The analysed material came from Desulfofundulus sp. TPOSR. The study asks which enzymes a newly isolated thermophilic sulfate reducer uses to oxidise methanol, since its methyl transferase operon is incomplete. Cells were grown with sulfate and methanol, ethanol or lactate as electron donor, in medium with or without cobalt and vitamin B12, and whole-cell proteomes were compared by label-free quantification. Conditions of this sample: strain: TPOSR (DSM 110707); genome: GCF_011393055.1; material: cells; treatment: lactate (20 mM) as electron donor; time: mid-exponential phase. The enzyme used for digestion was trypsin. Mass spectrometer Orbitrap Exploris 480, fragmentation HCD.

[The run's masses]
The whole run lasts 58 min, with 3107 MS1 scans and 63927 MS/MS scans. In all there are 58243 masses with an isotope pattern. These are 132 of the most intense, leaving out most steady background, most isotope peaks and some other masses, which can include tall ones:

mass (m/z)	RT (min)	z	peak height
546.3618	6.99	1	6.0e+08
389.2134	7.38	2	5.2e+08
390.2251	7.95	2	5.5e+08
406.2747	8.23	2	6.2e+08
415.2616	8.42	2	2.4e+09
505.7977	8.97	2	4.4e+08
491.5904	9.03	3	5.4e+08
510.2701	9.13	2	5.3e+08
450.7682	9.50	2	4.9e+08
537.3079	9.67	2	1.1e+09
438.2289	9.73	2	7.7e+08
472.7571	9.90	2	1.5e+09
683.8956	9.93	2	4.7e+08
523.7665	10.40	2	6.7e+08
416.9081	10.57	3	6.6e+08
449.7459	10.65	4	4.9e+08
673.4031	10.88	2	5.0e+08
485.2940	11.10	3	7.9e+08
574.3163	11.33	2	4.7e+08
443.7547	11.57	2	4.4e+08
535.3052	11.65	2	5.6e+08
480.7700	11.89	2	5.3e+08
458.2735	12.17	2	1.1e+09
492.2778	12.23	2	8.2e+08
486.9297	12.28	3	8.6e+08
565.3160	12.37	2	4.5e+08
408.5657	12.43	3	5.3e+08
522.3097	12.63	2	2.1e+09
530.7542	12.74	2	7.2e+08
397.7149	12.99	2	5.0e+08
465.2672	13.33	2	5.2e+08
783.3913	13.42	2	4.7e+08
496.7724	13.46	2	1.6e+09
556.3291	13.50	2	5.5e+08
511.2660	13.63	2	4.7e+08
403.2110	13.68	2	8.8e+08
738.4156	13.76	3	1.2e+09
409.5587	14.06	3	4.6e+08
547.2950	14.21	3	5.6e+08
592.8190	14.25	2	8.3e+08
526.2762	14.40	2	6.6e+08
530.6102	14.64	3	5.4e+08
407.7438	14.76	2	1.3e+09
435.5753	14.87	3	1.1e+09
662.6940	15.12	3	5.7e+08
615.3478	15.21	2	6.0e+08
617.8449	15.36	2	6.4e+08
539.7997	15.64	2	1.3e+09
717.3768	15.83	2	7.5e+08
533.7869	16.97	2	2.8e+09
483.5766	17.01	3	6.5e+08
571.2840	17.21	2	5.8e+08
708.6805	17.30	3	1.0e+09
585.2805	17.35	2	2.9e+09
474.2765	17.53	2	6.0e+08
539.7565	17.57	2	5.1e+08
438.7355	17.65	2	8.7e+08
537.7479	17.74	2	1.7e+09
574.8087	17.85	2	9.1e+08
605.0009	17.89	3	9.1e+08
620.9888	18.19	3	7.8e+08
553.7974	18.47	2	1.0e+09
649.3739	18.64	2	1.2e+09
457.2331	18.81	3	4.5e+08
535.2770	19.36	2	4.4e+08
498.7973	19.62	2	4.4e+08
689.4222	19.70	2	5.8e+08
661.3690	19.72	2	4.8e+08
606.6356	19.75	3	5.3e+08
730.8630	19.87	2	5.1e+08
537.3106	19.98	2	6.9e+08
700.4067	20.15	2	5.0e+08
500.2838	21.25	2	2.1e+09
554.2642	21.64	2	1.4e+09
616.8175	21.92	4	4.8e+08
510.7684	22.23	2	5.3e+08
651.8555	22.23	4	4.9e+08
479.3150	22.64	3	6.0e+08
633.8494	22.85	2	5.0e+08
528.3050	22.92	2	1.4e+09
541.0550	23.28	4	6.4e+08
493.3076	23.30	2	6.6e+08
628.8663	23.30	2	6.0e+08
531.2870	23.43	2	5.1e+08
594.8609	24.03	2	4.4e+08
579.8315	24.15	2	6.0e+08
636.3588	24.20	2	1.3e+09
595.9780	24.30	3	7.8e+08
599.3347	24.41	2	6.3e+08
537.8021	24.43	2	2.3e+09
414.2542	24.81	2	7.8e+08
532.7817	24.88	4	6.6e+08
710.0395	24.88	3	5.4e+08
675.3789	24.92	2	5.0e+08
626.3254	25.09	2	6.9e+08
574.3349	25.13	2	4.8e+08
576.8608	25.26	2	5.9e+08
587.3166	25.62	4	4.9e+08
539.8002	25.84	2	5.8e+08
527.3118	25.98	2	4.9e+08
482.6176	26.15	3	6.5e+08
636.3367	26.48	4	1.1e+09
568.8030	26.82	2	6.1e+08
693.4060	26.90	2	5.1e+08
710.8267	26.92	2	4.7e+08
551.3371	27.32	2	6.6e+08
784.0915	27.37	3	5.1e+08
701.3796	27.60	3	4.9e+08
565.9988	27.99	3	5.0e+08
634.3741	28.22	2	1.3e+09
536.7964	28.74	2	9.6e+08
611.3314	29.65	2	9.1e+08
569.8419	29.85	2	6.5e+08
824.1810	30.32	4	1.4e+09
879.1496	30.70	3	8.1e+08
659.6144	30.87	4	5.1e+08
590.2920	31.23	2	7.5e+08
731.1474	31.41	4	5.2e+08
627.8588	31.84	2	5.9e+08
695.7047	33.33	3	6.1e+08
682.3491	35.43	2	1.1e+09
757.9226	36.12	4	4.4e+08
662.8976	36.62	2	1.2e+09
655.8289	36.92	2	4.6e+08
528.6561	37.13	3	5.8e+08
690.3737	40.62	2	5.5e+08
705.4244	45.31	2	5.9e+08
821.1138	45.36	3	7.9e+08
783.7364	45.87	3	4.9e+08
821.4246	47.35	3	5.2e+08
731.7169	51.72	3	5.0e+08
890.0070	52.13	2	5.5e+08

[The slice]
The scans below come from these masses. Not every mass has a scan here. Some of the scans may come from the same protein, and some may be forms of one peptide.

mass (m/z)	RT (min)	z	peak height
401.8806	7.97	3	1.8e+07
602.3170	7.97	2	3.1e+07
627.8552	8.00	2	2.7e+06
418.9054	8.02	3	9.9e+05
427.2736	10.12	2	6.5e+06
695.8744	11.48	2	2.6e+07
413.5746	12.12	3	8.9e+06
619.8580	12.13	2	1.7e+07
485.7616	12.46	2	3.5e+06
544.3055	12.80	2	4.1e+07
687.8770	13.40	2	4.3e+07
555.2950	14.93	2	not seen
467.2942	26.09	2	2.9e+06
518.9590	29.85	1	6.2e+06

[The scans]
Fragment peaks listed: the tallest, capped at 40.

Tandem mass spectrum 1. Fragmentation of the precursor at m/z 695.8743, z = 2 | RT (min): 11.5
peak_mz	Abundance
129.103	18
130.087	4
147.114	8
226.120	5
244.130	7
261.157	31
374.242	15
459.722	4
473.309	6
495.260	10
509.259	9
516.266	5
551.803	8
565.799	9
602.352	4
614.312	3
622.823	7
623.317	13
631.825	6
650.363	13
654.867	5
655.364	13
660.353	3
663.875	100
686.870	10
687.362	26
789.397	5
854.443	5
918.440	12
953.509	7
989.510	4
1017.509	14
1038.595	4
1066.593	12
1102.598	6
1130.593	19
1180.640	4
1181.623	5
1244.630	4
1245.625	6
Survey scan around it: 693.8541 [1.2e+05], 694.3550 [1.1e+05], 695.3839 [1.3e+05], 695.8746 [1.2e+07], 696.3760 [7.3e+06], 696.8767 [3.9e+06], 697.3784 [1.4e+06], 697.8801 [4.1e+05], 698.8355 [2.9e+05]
Assignments:
m/z 129.10: y1-H2O
m/z 130.09: y1-NH3
m/z 147.11: y1
m/z 244.13: y2-NH3
m/z 261.16: y2
m/z 374.24: y3
m/z 459.72: b7++
m/z 473.31: y4
m/z 509.26: b8++
m/z 565.80: b9++
m/z 602.35: y5
m/z 614.31: b10-NH3++
m/z 622.82: b10++
m/z 660.35: b5
m/z 663.88: parent-CH4SO++
m/z 686.87: parent-H2O++
m/z 687.36: parent-NH3++
m/z 789.40: b6
m/z 854.44: b7-CH4SO
m/z 918.44: b7
m/z 953.51: b8-CH4SO
m/z 989.51: a8
m/z 1017.51: b8
m/z 1066.59: b9-CH4SO
m/z 1102.60: a9
m/z 1130.59: b9
m/z 1180.64: b10-CH4SO
m/z 1244.63: b10
m/z 1245.63: b10 isotope
Likeliest peptide: M[+15.9949]REKVEEVLNK, probability 99%

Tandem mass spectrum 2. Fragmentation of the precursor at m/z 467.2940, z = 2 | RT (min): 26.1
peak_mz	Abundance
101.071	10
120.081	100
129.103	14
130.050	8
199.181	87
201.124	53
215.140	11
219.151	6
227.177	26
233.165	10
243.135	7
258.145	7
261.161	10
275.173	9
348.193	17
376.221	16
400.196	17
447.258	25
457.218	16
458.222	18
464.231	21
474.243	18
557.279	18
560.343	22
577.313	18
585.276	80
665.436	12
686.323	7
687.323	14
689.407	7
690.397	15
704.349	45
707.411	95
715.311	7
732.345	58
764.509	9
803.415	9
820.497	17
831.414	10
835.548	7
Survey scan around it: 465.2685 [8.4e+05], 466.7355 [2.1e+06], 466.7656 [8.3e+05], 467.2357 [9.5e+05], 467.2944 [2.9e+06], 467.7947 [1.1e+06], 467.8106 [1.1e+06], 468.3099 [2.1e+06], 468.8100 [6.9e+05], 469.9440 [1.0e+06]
Assignments:
m/z 101.07: imm(Q)
m/z 120.08: imm(F)
m/z 129.10: y1-H2O
m/z 199.18: a2
m/z 227.18: b2
m/z 233.17: internal IF-CO
m/z 258.15: y2-NH3
m/z 261.16: internal IF
m/z 275.17: y2
m/z 376.22: y3
m/z 447.26: y4
m/z 560.34: y5
m/z 689.41: y6-H2O
m/z 707.41: y6
m/z 820.50: y7
Likeliest peptide: IIFLATQK, probability 99%

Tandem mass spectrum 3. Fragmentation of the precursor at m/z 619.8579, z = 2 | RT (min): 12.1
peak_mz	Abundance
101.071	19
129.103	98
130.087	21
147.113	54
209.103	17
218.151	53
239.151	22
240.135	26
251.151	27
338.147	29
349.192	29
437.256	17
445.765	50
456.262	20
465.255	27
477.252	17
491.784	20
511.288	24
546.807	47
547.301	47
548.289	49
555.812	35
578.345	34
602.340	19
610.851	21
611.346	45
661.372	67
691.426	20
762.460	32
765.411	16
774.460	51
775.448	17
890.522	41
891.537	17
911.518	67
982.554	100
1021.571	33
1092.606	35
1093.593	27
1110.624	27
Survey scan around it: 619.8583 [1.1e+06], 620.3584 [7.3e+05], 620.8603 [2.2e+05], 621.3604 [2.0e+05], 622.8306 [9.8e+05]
Assignments:
m/z 101.07: imm(Q)
m/z 129.10: y1-H2O
m/z 130.09: y1-NH3
m/z 147.11: y1
m/z 209.10: internal AH
m/z 218.15: y2
m/z 239.15: b2-H2O
m/z 240.14: b2-NH3
m/z 251.15: internal HI
m/z 349.19: y3
m/z 437.26: b8-NH3++
m/z 445.77: b8++
m/z 456.26: y8++
m/z 465.26: b4
m/z 477.25: y4
m/z 491.78: y9++
m/z 511.29: b9++
m/z 546.81: b10++
m/z 547.30: y10-NH3++
m/z 548.29: y5
m/z 555.81: y10++
m/z 578.35: b5
m/z 610.85: parent-H2O++
m/z 611.35: parent-NH3++
m/z 661.37: y6
m/z 691.43: b6
m/z 762.46: b7
m/z 774.46: y7
m/z 890.52: b8
m/z 911.52: y8
m/z 982.55: y9
m/z 1021.57: b9
m/z 1092.61: b10
m/z 1093.59: y10-NH3
m/z 1110.62: y10
Likeliest peptide: KQAHILAQMAK, probability 99%

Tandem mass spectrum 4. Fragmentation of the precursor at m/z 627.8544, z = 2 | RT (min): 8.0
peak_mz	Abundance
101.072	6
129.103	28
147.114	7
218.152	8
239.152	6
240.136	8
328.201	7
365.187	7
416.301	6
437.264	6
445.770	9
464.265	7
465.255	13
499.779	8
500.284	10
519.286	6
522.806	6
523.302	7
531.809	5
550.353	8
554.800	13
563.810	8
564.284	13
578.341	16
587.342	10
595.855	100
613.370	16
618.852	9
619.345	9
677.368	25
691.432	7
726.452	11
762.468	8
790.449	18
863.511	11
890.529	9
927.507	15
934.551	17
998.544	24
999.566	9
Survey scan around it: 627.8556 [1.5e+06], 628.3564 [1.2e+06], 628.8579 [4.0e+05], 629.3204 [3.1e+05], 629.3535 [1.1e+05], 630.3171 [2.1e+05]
Relative to scan 3, the neutral mass is about 15.99 Da heavier. Recurring here: that scan's b4, b5, b6, b7, b8, b8++, y1 and y2. Moved by the same mass, divided by the ion's charge: scan 3's b9++ to 519.29, b10++ to 554.80, y3 to 365.19, y5 to 564.28, y6 to 677.37.
Assignments:
m/z 101.07: imm(Q)
m/z 129.10: y1-H2O
m/z 147.11: y1
m/z 218.15: y2
m/z 239.15: b2-H2O
m/z 240.14: b2-NH3
m/z 328.20: b3
m/z 365.19: y3
m/z 437.26: a4
m/z 445.77: b8++
m/z 464.27: y8++
m/z 465.26: b4
m/z 499.78: y9++
m/z 500.28: y5-CH4SO
m/z 519.29: b9++
m/z 531.81: y10-CH4SO++
m/z 550.35: a5
m/z 554.80: b10++
m/z 563.81: y10++
m/z 564.28: y5
m/z 578.34: b5
m/z 595.86: parent-CH4SO++
m/z 613.37: y6-CH4SO
m/z 618.85: parent-H2O++
m/z 619.35: parent-NH3++
m/z 677.37: y6
m/z 691.43: b6
m/z 726.45: y7-CH4SO
m/z 762.47: b7
m/z 790.45: y7
m/z 863.51: y8-CH4SO
m/z 890.53: b8
m/z 927.51: y8
m/z 934.55: y9-CH4SO
m/z 998.54: y9
Likeliest peptide: KQAHILAQM[+15.9949]AK, probability 99%

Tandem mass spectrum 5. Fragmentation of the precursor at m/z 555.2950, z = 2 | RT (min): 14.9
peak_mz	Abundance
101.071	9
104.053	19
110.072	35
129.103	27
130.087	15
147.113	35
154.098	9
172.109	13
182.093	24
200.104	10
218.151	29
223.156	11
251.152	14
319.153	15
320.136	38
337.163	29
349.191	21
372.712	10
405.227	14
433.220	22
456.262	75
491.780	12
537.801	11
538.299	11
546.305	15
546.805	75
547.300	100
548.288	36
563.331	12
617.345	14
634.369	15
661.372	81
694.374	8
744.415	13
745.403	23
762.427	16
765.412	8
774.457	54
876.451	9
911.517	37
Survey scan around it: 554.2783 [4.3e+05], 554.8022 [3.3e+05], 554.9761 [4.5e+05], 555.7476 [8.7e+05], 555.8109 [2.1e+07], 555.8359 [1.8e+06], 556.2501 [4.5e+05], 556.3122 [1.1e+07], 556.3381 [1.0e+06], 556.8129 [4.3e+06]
Against scan 4, the neutral mass is about 145.12 Da lighter. The peaks in common include scan 4's y1 and y2. Shifted by that mass: scan 4's b4 to 320.14 (b3 here), b5 to 433.22 (b4 here), b6 to 546.31 (b5 here), b7 to 617.35 (b6 here), b8 to 745.40 (b7 here).
Assignments:
m/z 101.07: imm(Q)
m/z 104.05: imm(M)
m/z 110.07: imm(H)
m/z 129.10: y1-H2O
m/z 130.09: y1-NH3
m/z 147.11: y1
m/z 218.15: y2
m/z 320.14: b3
m/z 405.23: a4
m/z 433.22: b4
m/z 546.31: b5
m/z 617.35: b6
m/z 745.40: b7
Likeliest peptide: [-17.0265]-QAHILAQM[+15.9949]AK, probability 99%

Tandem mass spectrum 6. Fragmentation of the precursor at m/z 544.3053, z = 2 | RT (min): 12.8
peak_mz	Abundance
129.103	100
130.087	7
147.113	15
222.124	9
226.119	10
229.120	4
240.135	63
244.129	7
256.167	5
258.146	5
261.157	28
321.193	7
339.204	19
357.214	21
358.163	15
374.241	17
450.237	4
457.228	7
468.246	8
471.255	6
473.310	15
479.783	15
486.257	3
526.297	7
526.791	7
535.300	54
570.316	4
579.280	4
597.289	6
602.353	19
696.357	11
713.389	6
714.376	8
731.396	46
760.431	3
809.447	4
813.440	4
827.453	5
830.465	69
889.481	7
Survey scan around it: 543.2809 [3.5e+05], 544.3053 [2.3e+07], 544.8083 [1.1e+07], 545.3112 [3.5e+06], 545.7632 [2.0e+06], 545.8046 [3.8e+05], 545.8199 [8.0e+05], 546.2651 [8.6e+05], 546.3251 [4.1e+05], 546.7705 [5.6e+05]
Compared with scan 1, the neutral mass is about 303.14 Da lighter. The peaks in common include that scan's y1, y2, y3, y4 and y5. Moved by the same mass, divided by the ion's charge: that scan's b5 to 357.21 (b3 here), b6 to 486.26 (b4 here), b8 to 714.38 (b6 here), b9 to 827.45 (b7 here), b10++ to 471.26 (b8++ here).
Assignments:
m/z 129.10: y1-H2O
m/z 130.09: y1-NH3
m/z 147.11: y1
m/z 229.12: internal VE
m/z 240.14: b2-H2O
m/z 244.13: y2-NH3
m/z 258.15: b2
m/z 261.16: y2
m/z 339.20: b3-H2O
m/z 357.21: b3
m/z 358.16: internal VEE
m/z 374.24: y3
m/z 457.23: internal VEEV
m/z 468.25: b4-H2O
m/z 471.26: b8++
m/z 473.31: y4
m/z 479.78: y8++
m/z 486.26: b4
m/z 535.30: parent-H2O++
m/z 597.29: b5-H2O
m/z 602.35: y5
m/z 696.36: b6-H2O
m/z 713.39: y6-H2O
m/z 714.38: b6
m/z 731.40: y6
m/z 809.45: b7-H2O
m/z 813.44: y7-NH3
m/z 827.45: b7
m/z 830.47: y7
Likeliest peptide: EKVEEVLNK, probability 99%

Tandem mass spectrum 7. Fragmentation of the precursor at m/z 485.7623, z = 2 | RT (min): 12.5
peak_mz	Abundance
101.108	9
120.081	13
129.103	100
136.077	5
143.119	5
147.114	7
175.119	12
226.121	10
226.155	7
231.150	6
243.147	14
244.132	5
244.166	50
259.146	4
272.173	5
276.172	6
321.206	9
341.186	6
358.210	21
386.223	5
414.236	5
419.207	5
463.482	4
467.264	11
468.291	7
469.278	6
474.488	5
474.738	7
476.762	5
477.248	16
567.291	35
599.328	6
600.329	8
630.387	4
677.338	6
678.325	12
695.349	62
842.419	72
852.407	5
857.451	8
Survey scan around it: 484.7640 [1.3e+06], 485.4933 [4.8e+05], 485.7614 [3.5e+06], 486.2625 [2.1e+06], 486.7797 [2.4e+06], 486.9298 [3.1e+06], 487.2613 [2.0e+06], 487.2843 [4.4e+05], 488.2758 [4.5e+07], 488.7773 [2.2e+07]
Assignments:
m/z 101.11: a1
m/z 120.08: imm(F)
m/z 175.12: y1
m/z 259.15: b2-NH3
m/z 276.17: b2
m/z 386.22: b3-H2O
m/z 477.25: parent-NH3++
m/z 567.29: y5
m/z 677.34: y6-H2O
m/z 678.33: y6-NH3
m/z 695.35: y6
m/z 842.42: y7
Likeliest peptide: KFQGTFSR, probability 99%

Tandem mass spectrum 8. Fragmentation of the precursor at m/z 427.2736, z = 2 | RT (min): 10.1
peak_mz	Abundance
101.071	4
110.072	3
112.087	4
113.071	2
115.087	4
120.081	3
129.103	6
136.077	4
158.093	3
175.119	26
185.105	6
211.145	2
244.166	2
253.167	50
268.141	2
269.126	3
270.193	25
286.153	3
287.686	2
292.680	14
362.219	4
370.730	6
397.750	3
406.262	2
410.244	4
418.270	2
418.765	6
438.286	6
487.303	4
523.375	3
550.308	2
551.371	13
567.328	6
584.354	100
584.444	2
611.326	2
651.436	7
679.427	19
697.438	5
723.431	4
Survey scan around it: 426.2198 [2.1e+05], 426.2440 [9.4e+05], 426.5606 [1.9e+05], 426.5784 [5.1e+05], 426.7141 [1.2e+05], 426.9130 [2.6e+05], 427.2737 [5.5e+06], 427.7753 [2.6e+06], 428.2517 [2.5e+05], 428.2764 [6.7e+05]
Assignments:
m/z 101.07: imm(Q)
m/z 112.09: imm(R-NH3)
m/z 158.09: y1-NH3
m/z 175.12: y1
m/z 253.17: b2-NH3
m/z 270.19: b2
m/z 286.15: y2-NH3
m/z 292.68: y5++
m/z 362.22: y6-NH3++
m/z 370.73: y6++
m/z 410.24: internal PALQ
m/z 418.27: parent-H2O++
m/z 418.77: parent-NH3++
m/z 438.29: b4
m/z 487.30: y4
m/z 523.38: a5
m/z 551.37: b5
m/z 567.33: y5-NH3
m/z 584.35: y5
m/z 651.44: a6
m/z 679.43: b6
m/z 723.43: y6-NH3
Likeliest peptide: IRPALQR, probability 99%

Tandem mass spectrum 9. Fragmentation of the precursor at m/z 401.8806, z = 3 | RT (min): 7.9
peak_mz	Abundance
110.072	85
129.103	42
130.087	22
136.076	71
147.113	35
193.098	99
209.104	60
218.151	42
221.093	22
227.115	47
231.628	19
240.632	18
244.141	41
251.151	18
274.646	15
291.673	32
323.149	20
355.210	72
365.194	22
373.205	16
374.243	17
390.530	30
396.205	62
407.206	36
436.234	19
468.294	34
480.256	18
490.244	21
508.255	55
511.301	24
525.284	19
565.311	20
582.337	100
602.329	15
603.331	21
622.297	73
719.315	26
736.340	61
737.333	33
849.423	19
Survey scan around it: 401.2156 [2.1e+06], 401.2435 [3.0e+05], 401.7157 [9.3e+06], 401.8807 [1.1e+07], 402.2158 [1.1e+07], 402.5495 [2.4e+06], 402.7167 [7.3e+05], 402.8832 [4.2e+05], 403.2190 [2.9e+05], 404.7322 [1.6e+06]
Assignments:
m/z 110.07: imm(H)
m/z 129.10: y1-H2O
m/z 130.09: y1-NH3
m/z 136.08: imm(Y)
m/z 147.11: y1
m/z 209.10: internal HA
m/z 218.15: y2
m/z 227.12: b2-NH3
m/z 244.14: b2
m/z 251.15: internal LH
m/z 291.67: y5++
m/z 355.21: y3
m/z 365.19: internal NLH
m/z 396.21: parent-NH3+++
m/z 407.21: b3
m/z 436.23: internal NLHA
m/z 468.29: y4
m/z 480.26: a4
m/z 490.24: b4-H2O
m/z 508.26: b4
m/z 565.31: y5-NH3
m/z 582.34: y5
m/z 622.30: b5
m/z 719.32: b6-NH3
m/z 736.34: b6
m/z 849.42: b7
Likeliest peptide: SRYTNNLHAK, probability 99%

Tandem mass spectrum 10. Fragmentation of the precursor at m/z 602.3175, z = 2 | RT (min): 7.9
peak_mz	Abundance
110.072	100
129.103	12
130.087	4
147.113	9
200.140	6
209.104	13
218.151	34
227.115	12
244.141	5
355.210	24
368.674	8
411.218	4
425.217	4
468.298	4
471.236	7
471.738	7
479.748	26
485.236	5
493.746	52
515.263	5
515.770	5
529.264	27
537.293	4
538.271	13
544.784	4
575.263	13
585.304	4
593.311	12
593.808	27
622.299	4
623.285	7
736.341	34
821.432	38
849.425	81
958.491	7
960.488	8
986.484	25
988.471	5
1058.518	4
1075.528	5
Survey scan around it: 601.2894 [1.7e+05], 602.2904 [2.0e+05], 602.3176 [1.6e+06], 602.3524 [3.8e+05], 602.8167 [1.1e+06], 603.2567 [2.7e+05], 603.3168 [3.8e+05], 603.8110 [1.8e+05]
Same neutral mass as scan 9, in a different charge state and at about the same time. Recurring here: that scan's b2, b5, b6, b7, y1, y2, y3 and y4.
Assignments:
m/z 110.07: imm(H)
m/z 129.10: y1-H2O
m/z 130.09: y1-NH3
m/z 147.11: y1
m/z 200.14: y2-H2O
m/z 209.10: internal HA
m/z 218.15: y2
m/z 227.12: b2-NH3
m/z 244.14: b2
m/z 355.21: y3
m/z 368.67: b6++
m/z 425.22: b7++
m/z 468.30: y4
m/z 485.24: b8-NH3++
m/z 493.75: b8++
m/z 529.26: b9++
m/z 593.31: parent-H2O++
m/z 593.81: parent-NH3++
m/z 622.30: b5
m/z 736.34: b6
m/z 821.43: a7
m/z 849.43: b7
m/z 958.49: a8
m/z 960.49: y8
m/z 986.48: b8
Likeliest peptide: SRYTNNLHAK, probability 99%

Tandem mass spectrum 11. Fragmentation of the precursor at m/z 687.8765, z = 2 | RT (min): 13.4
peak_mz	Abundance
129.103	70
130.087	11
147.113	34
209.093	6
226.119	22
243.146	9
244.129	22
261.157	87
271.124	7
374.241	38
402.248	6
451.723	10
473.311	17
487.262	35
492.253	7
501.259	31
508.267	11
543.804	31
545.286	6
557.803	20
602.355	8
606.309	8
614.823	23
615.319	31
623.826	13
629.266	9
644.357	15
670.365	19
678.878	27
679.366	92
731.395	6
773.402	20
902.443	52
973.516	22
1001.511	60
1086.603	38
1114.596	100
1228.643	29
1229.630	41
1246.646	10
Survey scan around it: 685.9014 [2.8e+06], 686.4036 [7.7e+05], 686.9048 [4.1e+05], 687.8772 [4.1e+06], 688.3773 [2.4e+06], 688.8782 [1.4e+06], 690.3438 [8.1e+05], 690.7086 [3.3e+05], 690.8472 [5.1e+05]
Compared with scan 1, the neutral mass is about 16.00 Da lighter. Recurring here: that scan's y1, y2, y3, y4 and y5. Shifted by that mass, divided by the ion's charge: scan 1's b5 to 644.36, b6 to 773.40, b7 to 902.44, b7++ to 451.72, b8 to 1001.51.
Assignments:
m/z 129.10: y1-H2O
m/z 130.09: y1-NH3
m/z 147.11: y1
m/z 243.15: y2-H2O
m/z 244.13: y2-NH3
m/z 261.16: y2
m/z 271.12: b2-NH3
m/z 374.24: y3
m/z 451.72: b7++
m/z 473.31: y4
m/z 492.25: b8-H2O++
m/z 501.26: b8++
m/z 545.29: b4
m/z 557.80: b9++
m/z 602.36: y5
m/z 606.31: b10-NH3++
m/z 614.82: b10++
m/z 615.32: b10++ isotope
m/z 644.36: b5
m/z 678.88: parent-H2O++
m/z 679.37: parent-NH3++
m/z 731.40: y6
m/z 773.40: b6
m/z 902.44: b7
m/z 973.52: a8
m/z 1001.51: b8
m/z 1086.60: a9
m/z 1114.60: b9
m/z 1228.64: b10
Likeliest peptide: MREKVEEVLNK, probability 99%

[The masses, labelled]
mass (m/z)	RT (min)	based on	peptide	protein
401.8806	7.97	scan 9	SRYTNNLHAK	Rubredoxin-like domain-containing protein (A0A1M6LTJ8)
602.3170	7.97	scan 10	SRYTNNLHAK	Rubredoxin-like domain-containing protein (A0A1M6LTJ8)
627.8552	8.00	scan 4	KQAHILAQM[+15.9949]AK	Rubredoxin-like domain-containing protein (A0A1M6LTJ8)
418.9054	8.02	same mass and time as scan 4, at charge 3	KQAHILAQM[+15.9949]AK	Rubredoxin-like domain-containing protein (A0A1M6LTJ8)
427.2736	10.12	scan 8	IRPALQR	NifU-like domain-containing protein (A0A1M6IIW1)
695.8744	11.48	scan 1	M[+15.9949]REKVEEVLNK	NifU-like domain-containing protein (A0A1M6IIW1)
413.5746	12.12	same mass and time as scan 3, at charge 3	KQAHILAQMAK	Rubredoxin-like domain-containing protein (A0A1M6LTJ8)
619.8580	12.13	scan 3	KQAHILAQMAK	Rubredoxin-like domain-containing protein (A0A1M6LTJ8)
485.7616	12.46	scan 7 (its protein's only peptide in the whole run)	KFQGTFSR	GTPase, G3E family (A0A1M6HVM2) (rests on one peptide)
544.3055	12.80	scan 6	EKVEEVLNK	NifU-like domain-containing protein (A0A1M6IIW1)
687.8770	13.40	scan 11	MREKVEEVLNK	NifU-like domain-containing protein (A0A1M6IIW1)
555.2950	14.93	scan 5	[-17.0265]-QAHILAQM[+15.9949]AK	Rubredoxin-like domain-containing protein (A0A1M6LTJ8)
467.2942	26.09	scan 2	IIFLATQK	lon
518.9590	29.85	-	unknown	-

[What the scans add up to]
- Scans 1, 6, 8 and 11: 3 peptides of NifU-like domain-containing protein (SAMN02745219_02344, A0A1M6IIW1, Desulfofundulus thermosubterraneus). These scans cover residues 1-18 of its 44 residues.
- Scans 3, 4, 5, 9 and 10: 3 peptides of Rubredoxin-like domain-containing protein (SAMN02745219_03240, A0A1M6LTJ8, Desulfofundulus thermosubterraneus). These scans cover residues 45-54 and 87-97 of its 110 residues.